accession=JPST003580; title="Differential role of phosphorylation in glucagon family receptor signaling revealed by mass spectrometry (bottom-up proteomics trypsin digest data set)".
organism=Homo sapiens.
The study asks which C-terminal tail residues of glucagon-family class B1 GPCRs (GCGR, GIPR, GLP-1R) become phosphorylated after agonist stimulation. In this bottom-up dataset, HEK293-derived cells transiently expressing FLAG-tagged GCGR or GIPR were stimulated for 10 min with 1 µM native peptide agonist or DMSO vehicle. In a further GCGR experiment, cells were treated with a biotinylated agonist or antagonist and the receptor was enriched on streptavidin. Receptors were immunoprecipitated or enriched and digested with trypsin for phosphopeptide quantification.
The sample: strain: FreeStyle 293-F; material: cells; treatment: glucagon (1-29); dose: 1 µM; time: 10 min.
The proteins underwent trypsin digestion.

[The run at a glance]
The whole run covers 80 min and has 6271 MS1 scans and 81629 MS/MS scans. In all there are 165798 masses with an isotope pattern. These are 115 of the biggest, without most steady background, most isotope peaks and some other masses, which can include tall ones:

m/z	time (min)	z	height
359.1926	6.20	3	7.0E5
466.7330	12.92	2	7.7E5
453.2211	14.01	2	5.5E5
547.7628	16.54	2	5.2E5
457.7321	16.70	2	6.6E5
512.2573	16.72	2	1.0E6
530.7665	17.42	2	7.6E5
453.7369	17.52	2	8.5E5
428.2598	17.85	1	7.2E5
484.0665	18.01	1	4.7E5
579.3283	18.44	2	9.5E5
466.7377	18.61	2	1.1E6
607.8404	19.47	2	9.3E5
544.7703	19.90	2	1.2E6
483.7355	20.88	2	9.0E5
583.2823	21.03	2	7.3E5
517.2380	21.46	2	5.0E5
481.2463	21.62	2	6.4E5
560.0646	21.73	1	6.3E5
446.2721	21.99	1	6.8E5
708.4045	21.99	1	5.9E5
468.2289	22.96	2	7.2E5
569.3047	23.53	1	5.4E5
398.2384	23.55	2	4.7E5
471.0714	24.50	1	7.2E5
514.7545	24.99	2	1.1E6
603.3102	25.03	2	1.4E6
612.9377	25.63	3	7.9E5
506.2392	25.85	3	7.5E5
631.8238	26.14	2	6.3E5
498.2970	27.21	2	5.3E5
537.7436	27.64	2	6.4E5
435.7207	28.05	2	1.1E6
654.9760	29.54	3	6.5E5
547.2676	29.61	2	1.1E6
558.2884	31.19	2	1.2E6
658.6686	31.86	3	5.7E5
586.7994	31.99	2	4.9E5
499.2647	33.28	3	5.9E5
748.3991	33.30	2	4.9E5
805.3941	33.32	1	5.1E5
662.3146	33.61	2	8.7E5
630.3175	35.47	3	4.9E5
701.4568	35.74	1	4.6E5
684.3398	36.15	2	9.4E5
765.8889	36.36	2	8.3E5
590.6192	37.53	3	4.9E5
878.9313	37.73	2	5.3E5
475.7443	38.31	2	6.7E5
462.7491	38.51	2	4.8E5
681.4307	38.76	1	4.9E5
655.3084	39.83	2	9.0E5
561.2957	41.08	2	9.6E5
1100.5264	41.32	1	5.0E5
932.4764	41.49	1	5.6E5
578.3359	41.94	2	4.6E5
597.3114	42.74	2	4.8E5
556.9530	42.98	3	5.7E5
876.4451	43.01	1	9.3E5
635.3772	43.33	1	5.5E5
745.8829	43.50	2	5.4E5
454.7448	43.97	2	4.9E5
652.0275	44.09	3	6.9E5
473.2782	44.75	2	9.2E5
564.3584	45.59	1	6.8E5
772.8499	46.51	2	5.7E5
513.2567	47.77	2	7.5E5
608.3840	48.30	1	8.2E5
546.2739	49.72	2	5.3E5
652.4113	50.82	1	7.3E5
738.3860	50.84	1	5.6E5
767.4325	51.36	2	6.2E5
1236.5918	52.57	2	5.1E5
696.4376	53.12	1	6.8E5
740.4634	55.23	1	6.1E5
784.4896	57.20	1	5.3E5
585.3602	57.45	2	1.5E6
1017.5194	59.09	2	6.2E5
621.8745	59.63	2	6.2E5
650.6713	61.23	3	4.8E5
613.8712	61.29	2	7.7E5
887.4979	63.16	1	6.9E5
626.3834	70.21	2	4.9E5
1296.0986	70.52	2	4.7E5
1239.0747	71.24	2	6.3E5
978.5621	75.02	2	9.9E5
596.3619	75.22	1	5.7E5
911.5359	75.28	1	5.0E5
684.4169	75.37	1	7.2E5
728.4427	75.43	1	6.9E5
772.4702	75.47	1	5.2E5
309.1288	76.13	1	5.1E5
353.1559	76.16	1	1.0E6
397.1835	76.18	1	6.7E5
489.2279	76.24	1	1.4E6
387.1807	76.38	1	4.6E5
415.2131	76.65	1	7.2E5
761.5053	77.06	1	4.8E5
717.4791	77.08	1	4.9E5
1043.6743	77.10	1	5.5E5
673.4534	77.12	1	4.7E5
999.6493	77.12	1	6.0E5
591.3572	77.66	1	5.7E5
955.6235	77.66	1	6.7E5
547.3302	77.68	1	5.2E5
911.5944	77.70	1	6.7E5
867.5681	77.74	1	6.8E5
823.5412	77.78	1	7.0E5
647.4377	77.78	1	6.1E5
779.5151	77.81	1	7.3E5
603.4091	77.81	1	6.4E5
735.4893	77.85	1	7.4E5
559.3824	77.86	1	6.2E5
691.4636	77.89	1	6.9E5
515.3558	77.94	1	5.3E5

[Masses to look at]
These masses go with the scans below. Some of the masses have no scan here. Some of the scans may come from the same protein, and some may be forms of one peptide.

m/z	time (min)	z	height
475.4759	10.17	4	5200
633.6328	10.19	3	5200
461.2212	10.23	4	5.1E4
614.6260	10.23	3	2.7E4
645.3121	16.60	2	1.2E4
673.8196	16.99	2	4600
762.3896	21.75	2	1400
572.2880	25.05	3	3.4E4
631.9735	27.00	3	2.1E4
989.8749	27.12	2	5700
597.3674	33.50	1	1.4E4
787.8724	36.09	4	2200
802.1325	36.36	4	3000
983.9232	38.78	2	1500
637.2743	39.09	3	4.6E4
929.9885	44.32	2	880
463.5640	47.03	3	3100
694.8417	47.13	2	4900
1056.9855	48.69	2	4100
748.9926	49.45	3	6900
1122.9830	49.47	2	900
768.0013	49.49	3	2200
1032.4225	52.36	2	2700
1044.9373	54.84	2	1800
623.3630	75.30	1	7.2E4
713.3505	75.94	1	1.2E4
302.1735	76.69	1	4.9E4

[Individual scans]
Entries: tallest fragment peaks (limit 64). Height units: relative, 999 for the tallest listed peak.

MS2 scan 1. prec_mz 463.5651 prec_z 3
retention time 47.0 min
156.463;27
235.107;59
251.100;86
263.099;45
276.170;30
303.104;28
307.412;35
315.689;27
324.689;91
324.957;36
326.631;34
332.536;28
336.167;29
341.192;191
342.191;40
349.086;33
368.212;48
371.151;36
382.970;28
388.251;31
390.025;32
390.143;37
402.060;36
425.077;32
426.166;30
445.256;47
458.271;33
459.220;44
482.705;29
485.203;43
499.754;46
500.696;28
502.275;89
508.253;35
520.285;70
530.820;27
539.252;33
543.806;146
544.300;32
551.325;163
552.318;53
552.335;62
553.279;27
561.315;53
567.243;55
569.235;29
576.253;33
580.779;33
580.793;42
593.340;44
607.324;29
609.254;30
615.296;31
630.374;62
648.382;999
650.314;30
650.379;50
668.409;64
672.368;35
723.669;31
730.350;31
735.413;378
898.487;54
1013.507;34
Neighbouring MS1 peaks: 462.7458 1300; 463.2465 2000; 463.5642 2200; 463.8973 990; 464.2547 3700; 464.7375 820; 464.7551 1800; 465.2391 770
Candidate: DLFDYSPPLH[+57.0215]K, probability 75%; or none of these, probability 25%
Peak labels:
mz,ion
341.192,y2+
551.325,y4+
276.170,y4++
648.382,y5+
324.689,y5++
735.413,y6+
368.212,y6++
898.487,y7+
1013.507,y8+
580.793,y9++
426.166,internal FDY
502.275,internal PPLH[+57.0215]
539.252,internal LFDY

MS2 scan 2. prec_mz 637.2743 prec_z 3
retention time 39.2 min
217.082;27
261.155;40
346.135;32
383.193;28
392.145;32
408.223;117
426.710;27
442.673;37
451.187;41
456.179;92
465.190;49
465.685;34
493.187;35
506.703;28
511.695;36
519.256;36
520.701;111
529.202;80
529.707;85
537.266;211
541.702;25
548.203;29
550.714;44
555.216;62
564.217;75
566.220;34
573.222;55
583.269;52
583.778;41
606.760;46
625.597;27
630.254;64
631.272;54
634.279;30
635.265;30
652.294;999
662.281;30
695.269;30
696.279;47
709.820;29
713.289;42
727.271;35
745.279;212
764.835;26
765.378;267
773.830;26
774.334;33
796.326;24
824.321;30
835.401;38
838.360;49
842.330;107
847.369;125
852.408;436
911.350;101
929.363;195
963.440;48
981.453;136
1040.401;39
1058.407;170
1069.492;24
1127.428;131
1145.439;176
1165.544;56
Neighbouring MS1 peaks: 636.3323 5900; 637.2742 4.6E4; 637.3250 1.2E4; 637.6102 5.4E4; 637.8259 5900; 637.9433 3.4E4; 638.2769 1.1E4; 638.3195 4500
Candidate: DTFEHDPSESIDEFNK, probability 99%
Peak labels:
mz,ion
261.155,y2+
408.223,y3+
537.266,y4+
652.294,y5+
765.378,y6+
383.193,y6++
852.408,y7+
426.710,y7++
981.453,y8+
1165.544,y10+
583.269,y10++
773.830,y13++
847.369,y14++
217.082,b2+
630.254,b5+
745.279,b6+
842.330,b7+
929.363,b8+
465.190,b8++
1058.407,b9+
529.707,b9++
1145.439,b10+
573.222,b10++
519.256,y4-H2O+
634.279,y5-H2O+
635.265,y5-NH3+
963.440,y8-H2O+
764.835,y13-H2O++
838.360,y14-H2O++
727.271,b6-H2O+
824.321,b7-H2O+
911.350,b8-H2O+
456.179,b8-H2O++
1040.401,b9-H2O+
520.701,b9-H2O++
1127.428,b10-H2O+
564.217,b10-H2O++
631.272,prec-H2O+++
392.145,internal DEF
529.202,internal FEHD
774.334,y13++ 13C

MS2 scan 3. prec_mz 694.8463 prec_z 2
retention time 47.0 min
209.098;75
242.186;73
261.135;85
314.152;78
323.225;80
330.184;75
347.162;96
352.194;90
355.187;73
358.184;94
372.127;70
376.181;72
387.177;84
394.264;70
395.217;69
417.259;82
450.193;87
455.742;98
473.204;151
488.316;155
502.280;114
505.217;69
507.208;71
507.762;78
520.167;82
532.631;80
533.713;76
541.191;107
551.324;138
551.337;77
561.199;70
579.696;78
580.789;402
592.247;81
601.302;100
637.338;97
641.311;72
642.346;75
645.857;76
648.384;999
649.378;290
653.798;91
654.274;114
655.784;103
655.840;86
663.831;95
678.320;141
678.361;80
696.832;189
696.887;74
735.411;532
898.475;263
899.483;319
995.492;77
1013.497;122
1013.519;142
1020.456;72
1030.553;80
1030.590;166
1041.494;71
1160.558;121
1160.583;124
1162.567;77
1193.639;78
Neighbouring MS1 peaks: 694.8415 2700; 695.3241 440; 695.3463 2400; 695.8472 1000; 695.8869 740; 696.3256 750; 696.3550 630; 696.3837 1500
Candidate: DLFDYSPPLH[+57.0215]K, probability 70%; or none of these, probability 30%
Peak labels:
mz,ion
551.324,y4+
648.384,y5+
735.411,y6+
898.475,y7+
1013.497,y8+
1160.583,y9+
580.789,y9++
637.338,y10++
376.181,b3+
654.274,b5+
995.492,y8-H2O+
473.204,b4-H2O+

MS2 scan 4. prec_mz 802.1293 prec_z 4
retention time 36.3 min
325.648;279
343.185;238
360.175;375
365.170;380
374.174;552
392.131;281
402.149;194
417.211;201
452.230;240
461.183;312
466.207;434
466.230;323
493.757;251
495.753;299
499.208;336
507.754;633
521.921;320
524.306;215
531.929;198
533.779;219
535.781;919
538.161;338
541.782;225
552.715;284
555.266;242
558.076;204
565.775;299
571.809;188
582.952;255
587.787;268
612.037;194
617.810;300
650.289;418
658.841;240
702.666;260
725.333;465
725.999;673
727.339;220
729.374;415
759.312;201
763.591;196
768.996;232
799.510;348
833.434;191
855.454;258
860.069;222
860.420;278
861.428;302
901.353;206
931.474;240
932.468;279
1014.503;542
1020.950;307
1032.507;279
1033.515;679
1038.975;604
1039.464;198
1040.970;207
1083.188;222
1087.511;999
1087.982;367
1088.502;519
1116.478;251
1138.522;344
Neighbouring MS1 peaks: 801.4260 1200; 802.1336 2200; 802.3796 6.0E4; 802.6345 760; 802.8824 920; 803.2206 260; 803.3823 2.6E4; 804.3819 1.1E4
Candidate: [+57.0215]-SPHSPSPIATPPSQSSSC[+57.0215]SDAPMLSTVHSAK, probability 20%; or SPH[+57.0215]SPSPIATPPSQSSSC[+57.0215]SDAPMLSTVHSAK, probability 15%; or none of these, probability 65%
The fragments leave the site open.
Peak labels under the best match:
mz,ion
535.781,y10++
1038.975,y20++
1087.511,y21++
725.333,y21+++
466.207,b4+
650.289,b6+
325.648,b6++
374.174,b7++
860.420,b8+
931.474,b9+
466.230,b9++
1032.507,b10+
365.170,b7-H2O++
1014.503,b10-H2O+
507.754,b10-H2O++
861.428,b8+ 13C

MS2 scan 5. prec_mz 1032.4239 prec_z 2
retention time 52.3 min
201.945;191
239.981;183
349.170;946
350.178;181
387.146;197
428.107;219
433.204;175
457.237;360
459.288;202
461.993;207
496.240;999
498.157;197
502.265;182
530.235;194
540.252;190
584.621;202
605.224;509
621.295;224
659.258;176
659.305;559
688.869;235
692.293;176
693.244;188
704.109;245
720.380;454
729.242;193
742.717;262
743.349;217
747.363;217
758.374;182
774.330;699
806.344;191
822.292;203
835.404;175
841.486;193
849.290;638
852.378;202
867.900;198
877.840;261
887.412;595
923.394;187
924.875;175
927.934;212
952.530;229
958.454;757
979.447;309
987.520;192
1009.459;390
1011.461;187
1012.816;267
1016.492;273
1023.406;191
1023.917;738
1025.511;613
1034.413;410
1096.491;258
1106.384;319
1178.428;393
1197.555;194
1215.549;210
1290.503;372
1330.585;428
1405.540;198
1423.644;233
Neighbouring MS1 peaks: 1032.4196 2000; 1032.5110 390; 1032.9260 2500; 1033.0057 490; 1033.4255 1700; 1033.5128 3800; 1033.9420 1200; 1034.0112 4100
Candidate: AEGEW[+31.9898]EDQEALDYFSDK, probability 90%
Peak labels:
mz,ion
349.170,y3+
496.240,y4+
659.305,y5+
774.330,y6+
887.412,y7+
958.454,y8+
1215.549,y10+
1330.585,y11+
387.146,b4+
605.224,b5+
849.290,b7+
1106.384,b9+
1290.503,b11+
1405.540,b12+
1197.555,y10-H2O+
923.394,y15-H2O++
1023.406,prec-H2O++
1023.917,prec-NH3++

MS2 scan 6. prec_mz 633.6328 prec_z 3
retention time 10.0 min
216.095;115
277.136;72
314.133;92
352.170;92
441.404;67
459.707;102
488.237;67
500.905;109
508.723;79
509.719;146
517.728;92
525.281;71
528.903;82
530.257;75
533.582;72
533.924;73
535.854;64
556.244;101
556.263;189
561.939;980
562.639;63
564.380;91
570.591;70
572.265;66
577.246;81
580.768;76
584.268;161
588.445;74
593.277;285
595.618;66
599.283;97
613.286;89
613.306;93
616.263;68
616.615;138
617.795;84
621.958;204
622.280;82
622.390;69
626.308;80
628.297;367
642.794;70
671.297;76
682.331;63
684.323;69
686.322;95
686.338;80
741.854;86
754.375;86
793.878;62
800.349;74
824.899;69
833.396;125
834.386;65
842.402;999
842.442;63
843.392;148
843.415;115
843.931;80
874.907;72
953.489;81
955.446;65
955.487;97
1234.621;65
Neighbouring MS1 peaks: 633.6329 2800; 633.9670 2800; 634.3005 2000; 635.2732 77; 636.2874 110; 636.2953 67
Candidate: NTPSQHSHSIQH[+57.0215]SPER, probability 25%; or NTPSQHSH[+57.0215]SIQHSPER, probability 15%; or none of these, probability 60%
The fragments leave the site open.
Peak labels under the best match:
mz,ion
488.237,y4+
682.331,y5+
617.795,y10++
686.322,y11++
793.878,y13++
842.402,y14++
595.618,y15+++
216.095,b2+
741.854,y12-NH3++
833.396,y14-H2O++
314.133,internal SPE

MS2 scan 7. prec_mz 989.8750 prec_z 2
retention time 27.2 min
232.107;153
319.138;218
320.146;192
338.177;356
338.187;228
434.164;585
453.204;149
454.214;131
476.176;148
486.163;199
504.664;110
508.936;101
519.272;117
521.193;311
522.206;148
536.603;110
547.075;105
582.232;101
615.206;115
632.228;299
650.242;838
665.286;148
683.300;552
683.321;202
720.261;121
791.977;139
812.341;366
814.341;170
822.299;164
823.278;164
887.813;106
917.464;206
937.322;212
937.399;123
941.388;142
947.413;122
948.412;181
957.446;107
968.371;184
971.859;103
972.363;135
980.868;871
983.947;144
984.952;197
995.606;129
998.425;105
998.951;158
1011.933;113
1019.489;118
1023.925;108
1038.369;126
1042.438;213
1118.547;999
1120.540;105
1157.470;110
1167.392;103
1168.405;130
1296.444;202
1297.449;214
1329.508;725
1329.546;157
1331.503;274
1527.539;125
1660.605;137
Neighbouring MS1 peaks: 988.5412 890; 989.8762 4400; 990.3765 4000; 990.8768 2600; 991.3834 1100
Candidate: [+57.0215]-FNDSEGDDTEETEDYR, probability 90%
Peak labels:
mz,ion
338.187,y2+
453.204,y3+
683.300,y5+
812.341,y6+
941.388,y7+
1042.438,y8+
1157.470,y9+
1329.508,y11+
1660.605,y14+
887.813,y15++
319.138,b2+
434.164,b3+
521.193,b4+
650.242,b5+
822.299,b7+
937.322,b8+
1038.369,b9+
1167.392,b10+
1296.444,b11+
665.286,y5-H2O+
632.228,b5-H2O+
980.868,prec-H2O++
1168.405,b10+ 13C
1297.449,b11+ 13C

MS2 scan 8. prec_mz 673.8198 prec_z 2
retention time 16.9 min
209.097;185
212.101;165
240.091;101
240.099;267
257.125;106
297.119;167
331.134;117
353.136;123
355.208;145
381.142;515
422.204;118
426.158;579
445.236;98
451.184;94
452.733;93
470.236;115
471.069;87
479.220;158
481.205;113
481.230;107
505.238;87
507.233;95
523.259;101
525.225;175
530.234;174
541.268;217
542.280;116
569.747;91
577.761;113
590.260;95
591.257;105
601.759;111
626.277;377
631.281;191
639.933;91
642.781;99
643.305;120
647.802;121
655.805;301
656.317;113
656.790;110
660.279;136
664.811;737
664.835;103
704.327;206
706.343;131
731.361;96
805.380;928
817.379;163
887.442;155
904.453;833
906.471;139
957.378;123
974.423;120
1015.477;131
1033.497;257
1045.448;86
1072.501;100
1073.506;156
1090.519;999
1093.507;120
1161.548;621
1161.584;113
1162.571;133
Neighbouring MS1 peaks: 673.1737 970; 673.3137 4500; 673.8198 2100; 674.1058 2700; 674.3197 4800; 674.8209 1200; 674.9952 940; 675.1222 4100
Candidate: [+57.0215]-QAGEVTYADAHK, probability 35%; or none of these, probability 65%
Peak labels:
mz,ion
355.208,y3+
470.236,y4+
541.268,y5+
704.327,y6+
805.380,y7+
904.453,y8+
452.733,y8++
1033.497,y9+
1090.519,y10+
1161.548,y11+
257.125,b2+
643.305,b6+
523.259,y5-H2O+
887.442,y8-NH3+
1015.477,y9-H2O+
1072.501,y10-H2O+
1073.506,y10-NH3+
240.099,b2-NH3+
297.119,b3-NH3+
426.158,b4-NH3+
525.225,b5-NH3+
626.277,b6-NH3+
974.423,b9-H2O+
1045.448,b10-H2O+
664.811,prec-H2O++
451.184,internal TYAD

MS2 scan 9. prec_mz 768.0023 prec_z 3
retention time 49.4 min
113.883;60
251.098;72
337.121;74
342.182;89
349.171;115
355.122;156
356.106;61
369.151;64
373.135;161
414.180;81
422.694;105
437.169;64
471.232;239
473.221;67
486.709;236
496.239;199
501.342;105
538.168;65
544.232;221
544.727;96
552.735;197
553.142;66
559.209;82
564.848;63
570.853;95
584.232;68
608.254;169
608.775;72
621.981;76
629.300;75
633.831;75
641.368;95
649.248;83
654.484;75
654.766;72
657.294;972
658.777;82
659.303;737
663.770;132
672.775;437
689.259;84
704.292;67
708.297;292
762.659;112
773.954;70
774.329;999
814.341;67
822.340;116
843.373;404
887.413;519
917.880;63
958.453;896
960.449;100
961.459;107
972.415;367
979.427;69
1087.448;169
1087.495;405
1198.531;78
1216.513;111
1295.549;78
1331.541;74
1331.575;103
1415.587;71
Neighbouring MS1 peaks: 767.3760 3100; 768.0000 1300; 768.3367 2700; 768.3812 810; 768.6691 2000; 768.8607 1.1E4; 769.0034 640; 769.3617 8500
Candidate: [+57.0215]-GRAEGEWEDQEALDYFSDK, probability 30%; or GRAE[+57.0215]GEWEDQEALDYFSDK, probability 10%; or GRAEGE[+57.0215]WEDQEALDYFSDK, probability 10%; or none of these, probability 50%
The fragments leave the site open.
Peak labels under the best match:
mz,ion
349.171,y3+
496.239,y4+
659.303,y5+
774.329,y6+
887.413,y7+
958.453,y8+
1087.495,y9+
471.232,b4+
657.294,b6+
843.373,b7+
972.415,b8+
486.709,b8++
1087.448,b9+
608.254,b10++
672.775,b11++
1415.587,b12+
708.297,b12++
1198.531,y10-NH3+
814.341,y13-H2O++
663.770,b11-H2O++
629.300,a6+
355.122,internal EDQ-H2O
373.135,internal EDQ

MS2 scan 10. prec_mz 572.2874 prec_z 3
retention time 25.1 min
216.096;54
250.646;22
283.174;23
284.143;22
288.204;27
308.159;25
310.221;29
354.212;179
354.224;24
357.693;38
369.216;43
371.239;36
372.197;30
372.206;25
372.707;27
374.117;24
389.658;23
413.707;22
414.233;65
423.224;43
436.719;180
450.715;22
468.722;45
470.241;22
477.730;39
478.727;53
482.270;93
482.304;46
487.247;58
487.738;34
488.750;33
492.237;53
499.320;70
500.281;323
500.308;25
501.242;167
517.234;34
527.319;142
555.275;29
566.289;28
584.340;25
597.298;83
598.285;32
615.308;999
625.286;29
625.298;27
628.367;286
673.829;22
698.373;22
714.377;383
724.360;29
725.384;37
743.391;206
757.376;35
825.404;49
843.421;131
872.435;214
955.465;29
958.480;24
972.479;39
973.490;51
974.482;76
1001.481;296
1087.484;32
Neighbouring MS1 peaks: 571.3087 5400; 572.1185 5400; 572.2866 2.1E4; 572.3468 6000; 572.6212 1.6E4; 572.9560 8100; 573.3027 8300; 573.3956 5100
Candidate: GLRC[+57.0215]QVSASELHTSGI, probability 35%; or none of these, probability 65%
Peak labels:
mz,ion
843.421,y8+
1001.481,y10+
501.242,y10++
487.247,b4+
615.308,b5+
308.159,b5++
714.377,b6+
357.693,b6++
872.435,b8+
436.719,b8++
825.404,y8-H2O+
492.237,y10-H2O++
597.298,b5-H2O+
598.285,b5-NH3+
566.289,prec-H2O+++

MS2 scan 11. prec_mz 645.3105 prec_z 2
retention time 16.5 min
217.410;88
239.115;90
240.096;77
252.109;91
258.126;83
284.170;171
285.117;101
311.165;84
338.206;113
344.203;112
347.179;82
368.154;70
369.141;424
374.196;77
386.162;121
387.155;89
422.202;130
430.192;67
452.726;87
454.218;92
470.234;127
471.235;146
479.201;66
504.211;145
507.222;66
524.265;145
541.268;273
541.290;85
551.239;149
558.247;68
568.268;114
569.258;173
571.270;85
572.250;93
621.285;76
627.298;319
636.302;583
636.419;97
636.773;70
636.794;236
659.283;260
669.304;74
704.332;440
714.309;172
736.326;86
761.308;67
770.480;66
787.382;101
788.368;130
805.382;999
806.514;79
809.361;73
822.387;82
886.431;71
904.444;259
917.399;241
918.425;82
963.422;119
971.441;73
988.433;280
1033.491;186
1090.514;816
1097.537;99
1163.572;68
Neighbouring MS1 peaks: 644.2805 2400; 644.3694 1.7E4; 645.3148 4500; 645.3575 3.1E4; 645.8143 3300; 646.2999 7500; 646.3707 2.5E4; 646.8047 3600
Candidate: QAGEVTYADAHK, probability 99%
Peak labels:
mz,ion
284.170,y2+
470.234,y4+
541.268,y5+
704.332,y6+
805.382,y7+
904.444,y8+
452.726,y8++
1033.491,y9+
1090.514,y10+
386.162,b4+
572.250,b11++
787.382,y7-H2O+
886.431,y8-H2O+
239.115,b3-H2O+
240.096,b3-NH3+
368.154,b4-H2O+
369.141,b4-NH3+
568.268,b6-H2O+
569.258,b6-NH3+
917.399,b9-H2O+
988.433,b10-H2O+
636.302,prec-H2O++
636.794,prec-NH3++

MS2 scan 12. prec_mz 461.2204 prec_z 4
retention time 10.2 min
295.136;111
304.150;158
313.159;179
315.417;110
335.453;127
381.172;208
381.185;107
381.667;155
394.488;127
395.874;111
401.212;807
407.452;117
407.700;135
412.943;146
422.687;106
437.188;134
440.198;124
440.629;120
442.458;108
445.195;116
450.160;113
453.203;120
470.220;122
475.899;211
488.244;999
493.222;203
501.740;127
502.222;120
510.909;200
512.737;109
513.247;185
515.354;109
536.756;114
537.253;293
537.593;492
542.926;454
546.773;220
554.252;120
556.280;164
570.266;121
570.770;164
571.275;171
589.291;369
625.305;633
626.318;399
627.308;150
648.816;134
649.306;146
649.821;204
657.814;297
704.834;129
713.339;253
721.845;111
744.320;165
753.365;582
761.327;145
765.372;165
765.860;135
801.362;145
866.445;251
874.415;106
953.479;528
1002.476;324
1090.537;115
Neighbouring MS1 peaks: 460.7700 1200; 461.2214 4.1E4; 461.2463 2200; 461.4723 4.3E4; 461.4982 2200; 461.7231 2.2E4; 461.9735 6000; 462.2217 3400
Candidate: NTPSQHSHSIQHSPER, probability 99%
Peak labels:
mz,ion
401.212,y3+
488.244,y4+
625.305,y5+
313.159,y5++
753.365,y6+
866.445,y7+
953.479,y8+
1090.537,y9+
589.291,y10++
657.814,y11++
721.845,y12++
765.372,y13++
542.926,y14+++
445.195,b8++
304.150,y5-H2O++
537.253,y9-NH3++
648.816,y11-H2O++
649.306,y11-NH3++
713.339,y12-NH3++
295.136,b3-H2O+

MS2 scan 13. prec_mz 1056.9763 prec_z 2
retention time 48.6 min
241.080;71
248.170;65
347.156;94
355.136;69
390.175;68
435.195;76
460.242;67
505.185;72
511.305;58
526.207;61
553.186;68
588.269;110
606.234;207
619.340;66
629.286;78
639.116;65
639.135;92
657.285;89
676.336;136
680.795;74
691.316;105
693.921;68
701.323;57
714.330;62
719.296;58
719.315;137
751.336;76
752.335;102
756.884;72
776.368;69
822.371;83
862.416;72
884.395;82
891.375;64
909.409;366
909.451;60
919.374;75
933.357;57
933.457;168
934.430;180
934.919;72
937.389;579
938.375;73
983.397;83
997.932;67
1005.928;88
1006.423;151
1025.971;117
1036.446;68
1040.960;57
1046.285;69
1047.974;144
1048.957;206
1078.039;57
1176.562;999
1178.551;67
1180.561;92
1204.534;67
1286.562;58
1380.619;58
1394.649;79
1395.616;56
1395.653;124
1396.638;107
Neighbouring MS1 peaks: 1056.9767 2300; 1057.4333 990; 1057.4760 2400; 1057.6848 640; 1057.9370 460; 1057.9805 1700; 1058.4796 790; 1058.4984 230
Candidate: SSATSGDIW[+31.9898]PGLSAYDNSPR, probability 40%; or none of these, probability 60%
Peak labels:
mz,ion
588.269,y5+
751.336,y6+
822.371,y7+
909.409,y8+
1176.562,y11+
1394.649,y12+
934.430,y17++
347.156,b4+
606.234,b7+
719.315,b8+
937.389,b9+
1204.534,b12+
701.323,b8-H2O+
919.374,b9-H2O+
1047.974,prec-H2O++
1395.653,y12+ 13C

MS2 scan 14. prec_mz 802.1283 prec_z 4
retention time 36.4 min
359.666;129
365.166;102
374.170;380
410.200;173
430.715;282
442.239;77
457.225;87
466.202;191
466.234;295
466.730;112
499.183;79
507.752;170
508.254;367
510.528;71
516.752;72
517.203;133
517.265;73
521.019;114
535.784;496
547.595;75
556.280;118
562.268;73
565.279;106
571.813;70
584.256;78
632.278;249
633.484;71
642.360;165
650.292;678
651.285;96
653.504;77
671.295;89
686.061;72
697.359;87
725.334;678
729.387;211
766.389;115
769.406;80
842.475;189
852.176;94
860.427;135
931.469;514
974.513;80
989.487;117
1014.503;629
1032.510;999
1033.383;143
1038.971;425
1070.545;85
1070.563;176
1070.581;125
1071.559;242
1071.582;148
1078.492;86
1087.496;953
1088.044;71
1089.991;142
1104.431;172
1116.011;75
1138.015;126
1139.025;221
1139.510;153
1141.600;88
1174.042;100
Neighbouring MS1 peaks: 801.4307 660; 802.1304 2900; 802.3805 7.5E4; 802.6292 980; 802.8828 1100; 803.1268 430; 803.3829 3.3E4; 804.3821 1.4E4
Candidate: SPH[+57.0215]SPSPIATPPSQSSSC[+57.0215]SDAPMLSTVHSAK, probability 20%; or [+57.0215]-SPHSPSPIATPPSQSSSC[+57.0215]SDAPMLSTVHSAK, probability 10%; or none of these, probability 70%
The fragments leave the site open.
Peak labels under the best match:
mz,ion
442.239,y4+
642.360,y6+
729.387,y7+
842.475,y8+
1070.563,y10+
535.784,y10++
1141.600,y11+
1038.971,y20++
1087.496,y21++
725.334,y21+++
1138.015,y22++
466.202,b4+
650.292,b6+
374.170,b7++
860.427,b8+
430.715,b8++
931.469,b9+
466.234,b9++
1032.510,b10+
516.752,b10++
565.279,b11++
1078.492,y21-H2O++
632.278,b6-H2O+
365.166,b7-H2O++
457.225,b9-H2O++
1014.503,b10-H2O+
507.752,b10-H2O++
556.280,b11-H2O++
410.200,internal PPSQ

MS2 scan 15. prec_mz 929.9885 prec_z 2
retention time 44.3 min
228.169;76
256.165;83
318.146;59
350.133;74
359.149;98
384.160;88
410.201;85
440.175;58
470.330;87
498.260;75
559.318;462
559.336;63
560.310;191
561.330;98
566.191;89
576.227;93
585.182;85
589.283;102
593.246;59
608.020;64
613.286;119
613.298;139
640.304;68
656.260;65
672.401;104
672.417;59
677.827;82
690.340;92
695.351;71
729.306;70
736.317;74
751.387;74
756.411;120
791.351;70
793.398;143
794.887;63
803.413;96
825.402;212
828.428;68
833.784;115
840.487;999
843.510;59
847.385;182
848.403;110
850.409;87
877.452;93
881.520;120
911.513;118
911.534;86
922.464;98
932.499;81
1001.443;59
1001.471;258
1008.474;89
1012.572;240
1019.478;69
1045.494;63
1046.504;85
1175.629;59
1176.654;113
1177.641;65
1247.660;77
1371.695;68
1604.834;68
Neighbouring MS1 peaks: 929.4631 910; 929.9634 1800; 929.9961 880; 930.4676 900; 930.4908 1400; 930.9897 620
Candidate: [+57.0215]-VVQNDAYTAPALPSSIR, probability 70%; or none of these, probability 30%
Peak labels:
mz,ion
559.318,y5+
672.401,y6+
840.487,y8+
911.534,y9+
1012.572,y10+
1175.629,y11+
256.165,b2+
498.260,b4+
613.298,b5+
847.385,b7+
1019.478,b9+
793.398,y15-H2O++
1001.471,b9-H2O+
228.169,a2+
350.133,internal DAY

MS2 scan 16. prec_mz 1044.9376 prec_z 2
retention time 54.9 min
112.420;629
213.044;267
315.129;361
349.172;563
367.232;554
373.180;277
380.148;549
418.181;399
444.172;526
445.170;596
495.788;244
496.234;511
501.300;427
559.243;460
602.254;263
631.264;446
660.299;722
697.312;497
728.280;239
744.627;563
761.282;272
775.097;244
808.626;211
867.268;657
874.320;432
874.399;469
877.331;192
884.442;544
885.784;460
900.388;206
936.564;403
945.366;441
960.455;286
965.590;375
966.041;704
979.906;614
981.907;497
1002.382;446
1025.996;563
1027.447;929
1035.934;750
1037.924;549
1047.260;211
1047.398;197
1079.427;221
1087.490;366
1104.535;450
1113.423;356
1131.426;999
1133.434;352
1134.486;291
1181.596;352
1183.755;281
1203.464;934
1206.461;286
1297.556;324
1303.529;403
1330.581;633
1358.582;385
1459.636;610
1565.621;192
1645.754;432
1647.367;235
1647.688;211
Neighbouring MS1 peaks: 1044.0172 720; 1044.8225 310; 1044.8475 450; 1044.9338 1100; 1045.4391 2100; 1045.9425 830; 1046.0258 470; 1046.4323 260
Against scan 5, this peptide measures about 25.03 Da heavier. Shared peaks include scan 5's y3+, y4+ and y11+. Moved by the same mass: that scan's b7+ to 874.320, b9+ to 1131.426.
Candidate: [+57.0215]-AEGEWEDQEALDYFSDK, probability 70%; or none of these, probability 30%
Peak labels:
mz,ion
349.172,y3+
496.234,y4+
1087.490,y9+
1330.581,y11+
1459.636,y12+
315.129,b3+
444.172,b4+
874.320,b7+
1002.382,b8+
1131.426,b9+
1113.423,b9-H2O+
1035.934,prec-H2O++
445.170,internal EWE

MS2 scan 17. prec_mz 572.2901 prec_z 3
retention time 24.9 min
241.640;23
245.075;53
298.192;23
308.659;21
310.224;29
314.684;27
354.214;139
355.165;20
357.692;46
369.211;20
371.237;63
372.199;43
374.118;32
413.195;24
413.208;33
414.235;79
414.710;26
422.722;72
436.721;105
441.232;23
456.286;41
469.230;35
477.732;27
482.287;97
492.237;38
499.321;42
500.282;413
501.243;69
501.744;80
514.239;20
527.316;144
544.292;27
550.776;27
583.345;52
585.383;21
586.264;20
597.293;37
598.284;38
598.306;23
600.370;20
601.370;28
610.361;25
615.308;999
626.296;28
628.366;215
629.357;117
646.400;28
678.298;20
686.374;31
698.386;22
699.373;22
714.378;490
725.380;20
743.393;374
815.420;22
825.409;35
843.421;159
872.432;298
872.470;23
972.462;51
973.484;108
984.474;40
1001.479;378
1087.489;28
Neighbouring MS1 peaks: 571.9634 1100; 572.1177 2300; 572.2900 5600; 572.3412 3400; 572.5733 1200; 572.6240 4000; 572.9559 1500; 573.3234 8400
Candidate: GLRC[+57.0215]QVSASELHTSGI, probability 30%; or none of these, probability 70%
Peak labels:
mz,ion
843.421,y8+
1001.479,y10+
501.243,y10++
550.776,y11++
615.308,b5+
714.378,b6+
357.692,b6++
872.432,b8+
436.721,b8++
825.409,y8-H2O+
413.208,y8-H2O++
492.237,y10-H2O++
469.230,b4-H2O+
597.293,b5-H2O+
598.284,b5-NH3+
686.374,a6+
501.744,y10++ 13C

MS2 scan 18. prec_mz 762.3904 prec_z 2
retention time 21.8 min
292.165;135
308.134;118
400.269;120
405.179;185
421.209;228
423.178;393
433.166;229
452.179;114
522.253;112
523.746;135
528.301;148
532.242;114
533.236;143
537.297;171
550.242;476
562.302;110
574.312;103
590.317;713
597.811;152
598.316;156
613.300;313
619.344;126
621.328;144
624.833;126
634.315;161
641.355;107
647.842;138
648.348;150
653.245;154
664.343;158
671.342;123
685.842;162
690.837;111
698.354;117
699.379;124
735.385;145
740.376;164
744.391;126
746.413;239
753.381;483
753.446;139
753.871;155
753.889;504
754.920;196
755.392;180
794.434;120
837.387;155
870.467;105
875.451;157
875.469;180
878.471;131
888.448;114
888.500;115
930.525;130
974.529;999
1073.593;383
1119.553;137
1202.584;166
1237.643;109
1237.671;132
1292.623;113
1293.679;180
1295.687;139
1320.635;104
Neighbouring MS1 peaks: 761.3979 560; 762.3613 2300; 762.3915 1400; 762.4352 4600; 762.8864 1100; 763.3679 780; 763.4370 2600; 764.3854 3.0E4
Candidate: no confident match

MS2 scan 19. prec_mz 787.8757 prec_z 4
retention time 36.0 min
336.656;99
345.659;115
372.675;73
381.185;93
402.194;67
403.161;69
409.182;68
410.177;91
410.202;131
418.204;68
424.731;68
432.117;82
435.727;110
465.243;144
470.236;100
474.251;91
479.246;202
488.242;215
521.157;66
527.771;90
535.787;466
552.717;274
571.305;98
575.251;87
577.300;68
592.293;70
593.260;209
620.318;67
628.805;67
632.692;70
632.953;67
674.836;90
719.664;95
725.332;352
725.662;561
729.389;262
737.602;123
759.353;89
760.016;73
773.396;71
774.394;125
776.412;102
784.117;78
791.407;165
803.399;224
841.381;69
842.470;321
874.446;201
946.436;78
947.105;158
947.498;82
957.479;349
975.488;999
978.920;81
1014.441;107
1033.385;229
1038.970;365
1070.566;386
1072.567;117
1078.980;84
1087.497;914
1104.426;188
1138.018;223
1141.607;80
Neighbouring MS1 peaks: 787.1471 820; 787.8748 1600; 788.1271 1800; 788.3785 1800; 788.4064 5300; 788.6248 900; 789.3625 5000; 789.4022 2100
Candidate: SPHSPSPIATPPSQSSSC[+57.0215]SDAPMLSTVHSAK, probability 90%
Peak labels:
mz,ion
729.389,y7+
842.470,y8+
1070.566,y10+
535.787,y10++
1141.607,y11+
571.305,y11++
1038.970,y20++
1087.497,y21++
725.332,y21+++
1138.018,y22++
409.182,b4+
593.260,b6+
345.659,b7++
803.399,b8+
874.446,b9+
975.488,b10+
488.242,b10++
1078.980,y21-NH3++
575.251,b6-H2O+
336.656,b7-H2O++
957.479,b10-H2O+
479.246,b10-H2O++
527.771,b11-H2O++
381.185,a4+
947.498,a10+
410.202,internal PPSQ
725.662,y21+++ 13C

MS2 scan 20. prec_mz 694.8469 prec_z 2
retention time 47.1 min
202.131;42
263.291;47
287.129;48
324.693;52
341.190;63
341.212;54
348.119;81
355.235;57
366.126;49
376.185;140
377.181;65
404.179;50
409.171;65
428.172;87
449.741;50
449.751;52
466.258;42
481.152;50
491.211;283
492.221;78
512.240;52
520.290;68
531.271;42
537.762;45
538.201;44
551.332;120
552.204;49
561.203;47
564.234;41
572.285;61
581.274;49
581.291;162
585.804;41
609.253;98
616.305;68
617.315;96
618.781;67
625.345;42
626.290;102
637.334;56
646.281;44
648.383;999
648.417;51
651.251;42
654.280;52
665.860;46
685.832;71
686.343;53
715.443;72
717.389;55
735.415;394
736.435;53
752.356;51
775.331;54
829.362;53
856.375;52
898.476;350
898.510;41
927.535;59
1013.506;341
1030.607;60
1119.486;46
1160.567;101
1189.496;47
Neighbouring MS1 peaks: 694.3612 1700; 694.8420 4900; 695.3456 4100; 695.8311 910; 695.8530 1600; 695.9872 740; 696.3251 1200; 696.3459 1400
Candidate: DLFDYSPPLH[+57.0215]K, probability 75%; or none of these, probability 25%
Peak labels:
mz,ion
341.190,y2+
551.332,y4+
648.383,y5+
324.693,y5++
735.415,y6+
898.476,y7+
449.741,y7++
1013.506,y8+
1160.567,y9+
637.334,y10++
376.185,b3+
491.211,b4+
654.280,b5+
572.285,y9-NH3++
685.832,prec-H2O++
686.343,prec-NH3++
348.119,internal DYS-H2O
366.126,internal DYS

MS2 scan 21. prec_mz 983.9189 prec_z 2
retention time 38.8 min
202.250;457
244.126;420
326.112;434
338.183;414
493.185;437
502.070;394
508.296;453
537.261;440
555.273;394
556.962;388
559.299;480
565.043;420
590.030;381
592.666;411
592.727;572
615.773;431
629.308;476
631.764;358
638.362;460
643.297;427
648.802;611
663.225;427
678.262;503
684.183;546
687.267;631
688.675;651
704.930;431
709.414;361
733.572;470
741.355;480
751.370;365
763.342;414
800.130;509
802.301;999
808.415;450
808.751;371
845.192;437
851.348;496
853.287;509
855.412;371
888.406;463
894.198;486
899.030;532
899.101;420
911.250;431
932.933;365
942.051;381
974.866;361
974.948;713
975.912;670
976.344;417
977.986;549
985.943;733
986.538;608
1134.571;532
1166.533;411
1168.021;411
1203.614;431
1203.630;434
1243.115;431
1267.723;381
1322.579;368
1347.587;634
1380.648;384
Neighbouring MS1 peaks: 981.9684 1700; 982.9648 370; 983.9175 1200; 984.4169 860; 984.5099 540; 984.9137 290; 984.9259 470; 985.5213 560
Candidate: DTFEH[+57.0215]DPSESIDEFNK, probability 20%; or [+57.0215]-DTFEHDPSESIDEFNK, probability 5%; or DTFE[+57.0215]HDPSESIDEFNK, probability 5%; or none of these, probability 70%
The fragments leave the site open.
Peak labels under the best match:
mz,ion
537.261,y4+
493.185,b4+
687.267,b5+
802.301,b6+
244.126,y2-NH3+
592.727,b10-H2O++

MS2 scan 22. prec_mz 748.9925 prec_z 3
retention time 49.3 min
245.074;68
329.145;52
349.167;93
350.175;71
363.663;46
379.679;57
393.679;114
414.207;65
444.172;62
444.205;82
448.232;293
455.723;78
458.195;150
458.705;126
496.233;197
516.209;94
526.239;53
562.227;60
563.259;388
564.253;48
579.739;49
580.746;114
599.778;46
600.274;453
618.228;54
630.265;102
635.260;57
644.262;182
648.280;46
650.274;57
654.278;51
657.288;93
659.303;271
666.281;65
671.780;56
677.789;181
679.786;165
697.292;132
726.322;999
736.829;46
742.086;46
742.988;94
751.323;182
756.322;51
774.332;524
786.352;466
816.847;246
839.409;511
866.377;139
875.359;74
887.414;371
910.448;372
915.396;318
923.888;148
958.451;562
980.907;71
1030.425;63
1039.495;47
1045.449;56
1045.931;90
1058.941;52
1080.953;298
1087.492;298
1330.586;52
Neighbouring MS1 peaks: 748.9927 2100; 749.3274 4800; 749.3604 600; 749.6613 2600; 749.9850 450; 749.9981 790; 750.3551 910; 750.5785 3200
Relative to scan 5, the neutral mass is about 181.12 Da heavier. The peaks in common include that scan's y3+, y4+, y5+, y6+, y7+, y8+ and y11+. Moved by the same mass: scan 5's b5+ to 786.352 (b7+ here), b7+ to 1030.425 (b9+ here).
Candidate: GRAEGEWEDQEALDYFSDK, probability 99%
Peak labels:
mz,ion
349.167,y3+
496.233,y4+
659.303,y5+
774.332,y6+
887.414,y7+
444.205,y7++
958.451,y8+
1087.492,y9+
1330.586,y11+
980.907,y16++
654.278,y16+++
414.207,b4+
600.274,b6+
786.352,b7+
393.679,b7++
915.396,b8+
458.195,b8++
1030.425,b9+
579.739,b10++
644.262,b11++
679.786,b12++
875.359,b15++
756.322,y6-H2O+
599.778,y10-NH3++
657.288,y11-NH3++
635.260,b11-H2O++
866.377,b15-H2O++
742.988,prec-H2O+++
329.145,internal QEA
444.172,internal DQEA

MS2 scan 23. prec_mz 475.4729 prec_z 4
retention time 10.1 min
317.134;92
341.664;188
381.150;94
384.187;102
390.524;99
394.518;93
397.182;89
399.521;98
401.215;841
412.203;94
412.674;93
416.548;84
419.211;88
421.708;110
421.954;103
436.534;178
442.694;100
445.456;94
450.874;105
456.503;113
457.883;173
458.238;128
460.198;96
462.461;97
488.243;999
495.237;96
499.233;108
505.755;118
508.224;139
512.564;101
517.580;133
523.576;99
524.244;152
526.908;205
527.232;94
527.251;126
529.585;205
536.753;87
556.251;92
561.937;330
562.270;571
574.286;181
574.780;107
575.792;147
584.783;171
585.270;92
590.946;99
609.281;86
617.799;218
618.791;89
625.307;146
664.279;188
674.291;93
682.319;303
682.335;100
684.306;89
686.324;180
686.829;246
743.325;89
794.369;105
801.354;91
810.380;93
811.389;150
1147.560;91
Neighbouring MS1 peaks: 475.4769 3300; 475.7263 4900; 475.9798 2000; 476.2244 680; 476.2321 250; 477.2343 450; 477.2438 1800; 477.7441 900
Compared with scan 12, the neutral mass is about 57.01 Da heavier. Recurring here: that scan's y3+ and y4+. Shifted by that mass, divided by the ion's charge: scan 12's y5+ to 682.319, y5++ to 341.664, y6+ to 810.380, y9+ to 1147.560, y10++ to 617.799.
Candidate: NTPSQHSHSIQH[+57.0215]SPER, probability 75%; or none of these, probability 25%
Peak labels:
mz,ion
401.215,y3+
488.243,y4+
682.319,y5+
341.664,y5++
810.380,y6+
505.755,y8++
1147.560,y9+
574.286,y9++
617.799,y10++
412.203,y10+++
686.324,y11++
457.883,y11+++
529.585,y13+++
561.937,y14+++
609.281,b11++
384.187,y3-NH3+
397.182,y6-NH3++
536.753,b10-NH3++
562.270,y14+++ 13C
686.829,y11++ 13C

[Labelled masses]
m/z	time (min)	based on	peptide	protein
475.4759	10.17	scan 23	NTPSQHSHSIQH[+57.0215]SPER (uncertain)	BCLAF1, if the peptide is right
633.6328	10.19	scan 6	NTPSQHSHSIQH[+57.0215]SPER (only a guess)	BCLAF1, if the peptide is right
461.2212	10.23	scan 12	NTPSQHSHSIQHSPER	BCLAF1
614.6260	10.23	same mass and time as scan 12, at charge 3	NTPSQHSHSIQHSPER	BCLAF1
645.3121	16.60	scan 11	QAGEVTYADAHK	SRSF6 (or a close relative)
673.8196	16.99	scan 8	[+57.0215]-QAGEVTYADAHK (only a guess)	SRSF6 (or a close relative), if the peptide is right
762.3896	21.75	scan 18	unknown	-
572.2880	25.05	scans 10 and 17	GLRC[+57.0215]QVSASELHTSGI (only a guess)	EPPK1, if the peptide is right
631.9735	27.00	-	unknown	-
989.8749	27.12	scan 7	[+57.0215]-FNDSEGDDTEETEDYR	BCLAF1
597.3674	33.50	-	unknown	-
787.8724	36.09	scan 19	SPHSPSPIATPPSQSSSC[+57.0215]SDAPMLSTVHSAK	BCLAF1
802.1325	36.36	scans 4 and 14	SPH[+57.0215]SPSPIATPPSQSSSC[+57.0215]SDAPMLSTVHSAK (only a guess)	BCLAF1, if the peptide is right
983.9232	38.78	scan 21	DTFEH[+57.0215]DPSESIDEFNK (only a guess)	BCLAF1, if the peptide is right
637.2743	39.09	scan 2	DTFEHDPSESIDEFNK	BCLAF1
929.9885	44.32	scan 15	[+57.0215]-VVQNDAYTAPALPSSIR (uncertain)	POLDIP3, if the peptide is right
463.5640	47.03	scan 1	DLFDYSPPLH[+57.0215]K (uncertain)	BCLAF1, if the peptide is right
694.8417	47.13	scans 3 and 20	DLFDYSPPLH[+57.0215]K (uncertain)	BCLAF1, if the peptide is right
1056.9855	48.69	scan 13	SSATSGDIW[+31.9898]PGLSAYDNSPR (only a guess)	BCLAF1, if the peptide is right
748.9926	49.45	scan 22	GRAEGEWEDQEALDYFSDK	BCLAF1
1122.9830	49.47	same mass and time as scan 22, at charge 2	GRAEGEWEDQEALDYFSDK	BCLAF1
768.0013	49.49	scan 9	[+57.0215]-GRAEGEWEDQEALDYFSDK (only a guess)	BCLAF1, if the peptide is right
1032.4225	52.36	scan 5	AEGEW[+31.9898]EDQEALDYFSDK	BCLAF1
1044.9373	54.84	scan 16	[+57.0215]-AEGEWEDQEALDYFSDK (uncertain)	BCLAF1, if the peptide is right
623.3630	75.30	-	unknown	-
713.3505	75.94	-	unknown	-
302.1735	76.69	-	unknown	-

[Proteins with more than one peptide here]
- Scans 2, 5, 7, 12, 19 and 22: 6 peptides of Bcl-2-associated transcription factor 1 (BCLAF1, Q9NYF8). These scans cover residues 189-204, 225-271, 369-387 and 394-409 of its 920 residues. Scans 1, 3, 4, 6, 9, 13, 14, 16, 20, 21 and 23 may belong here too.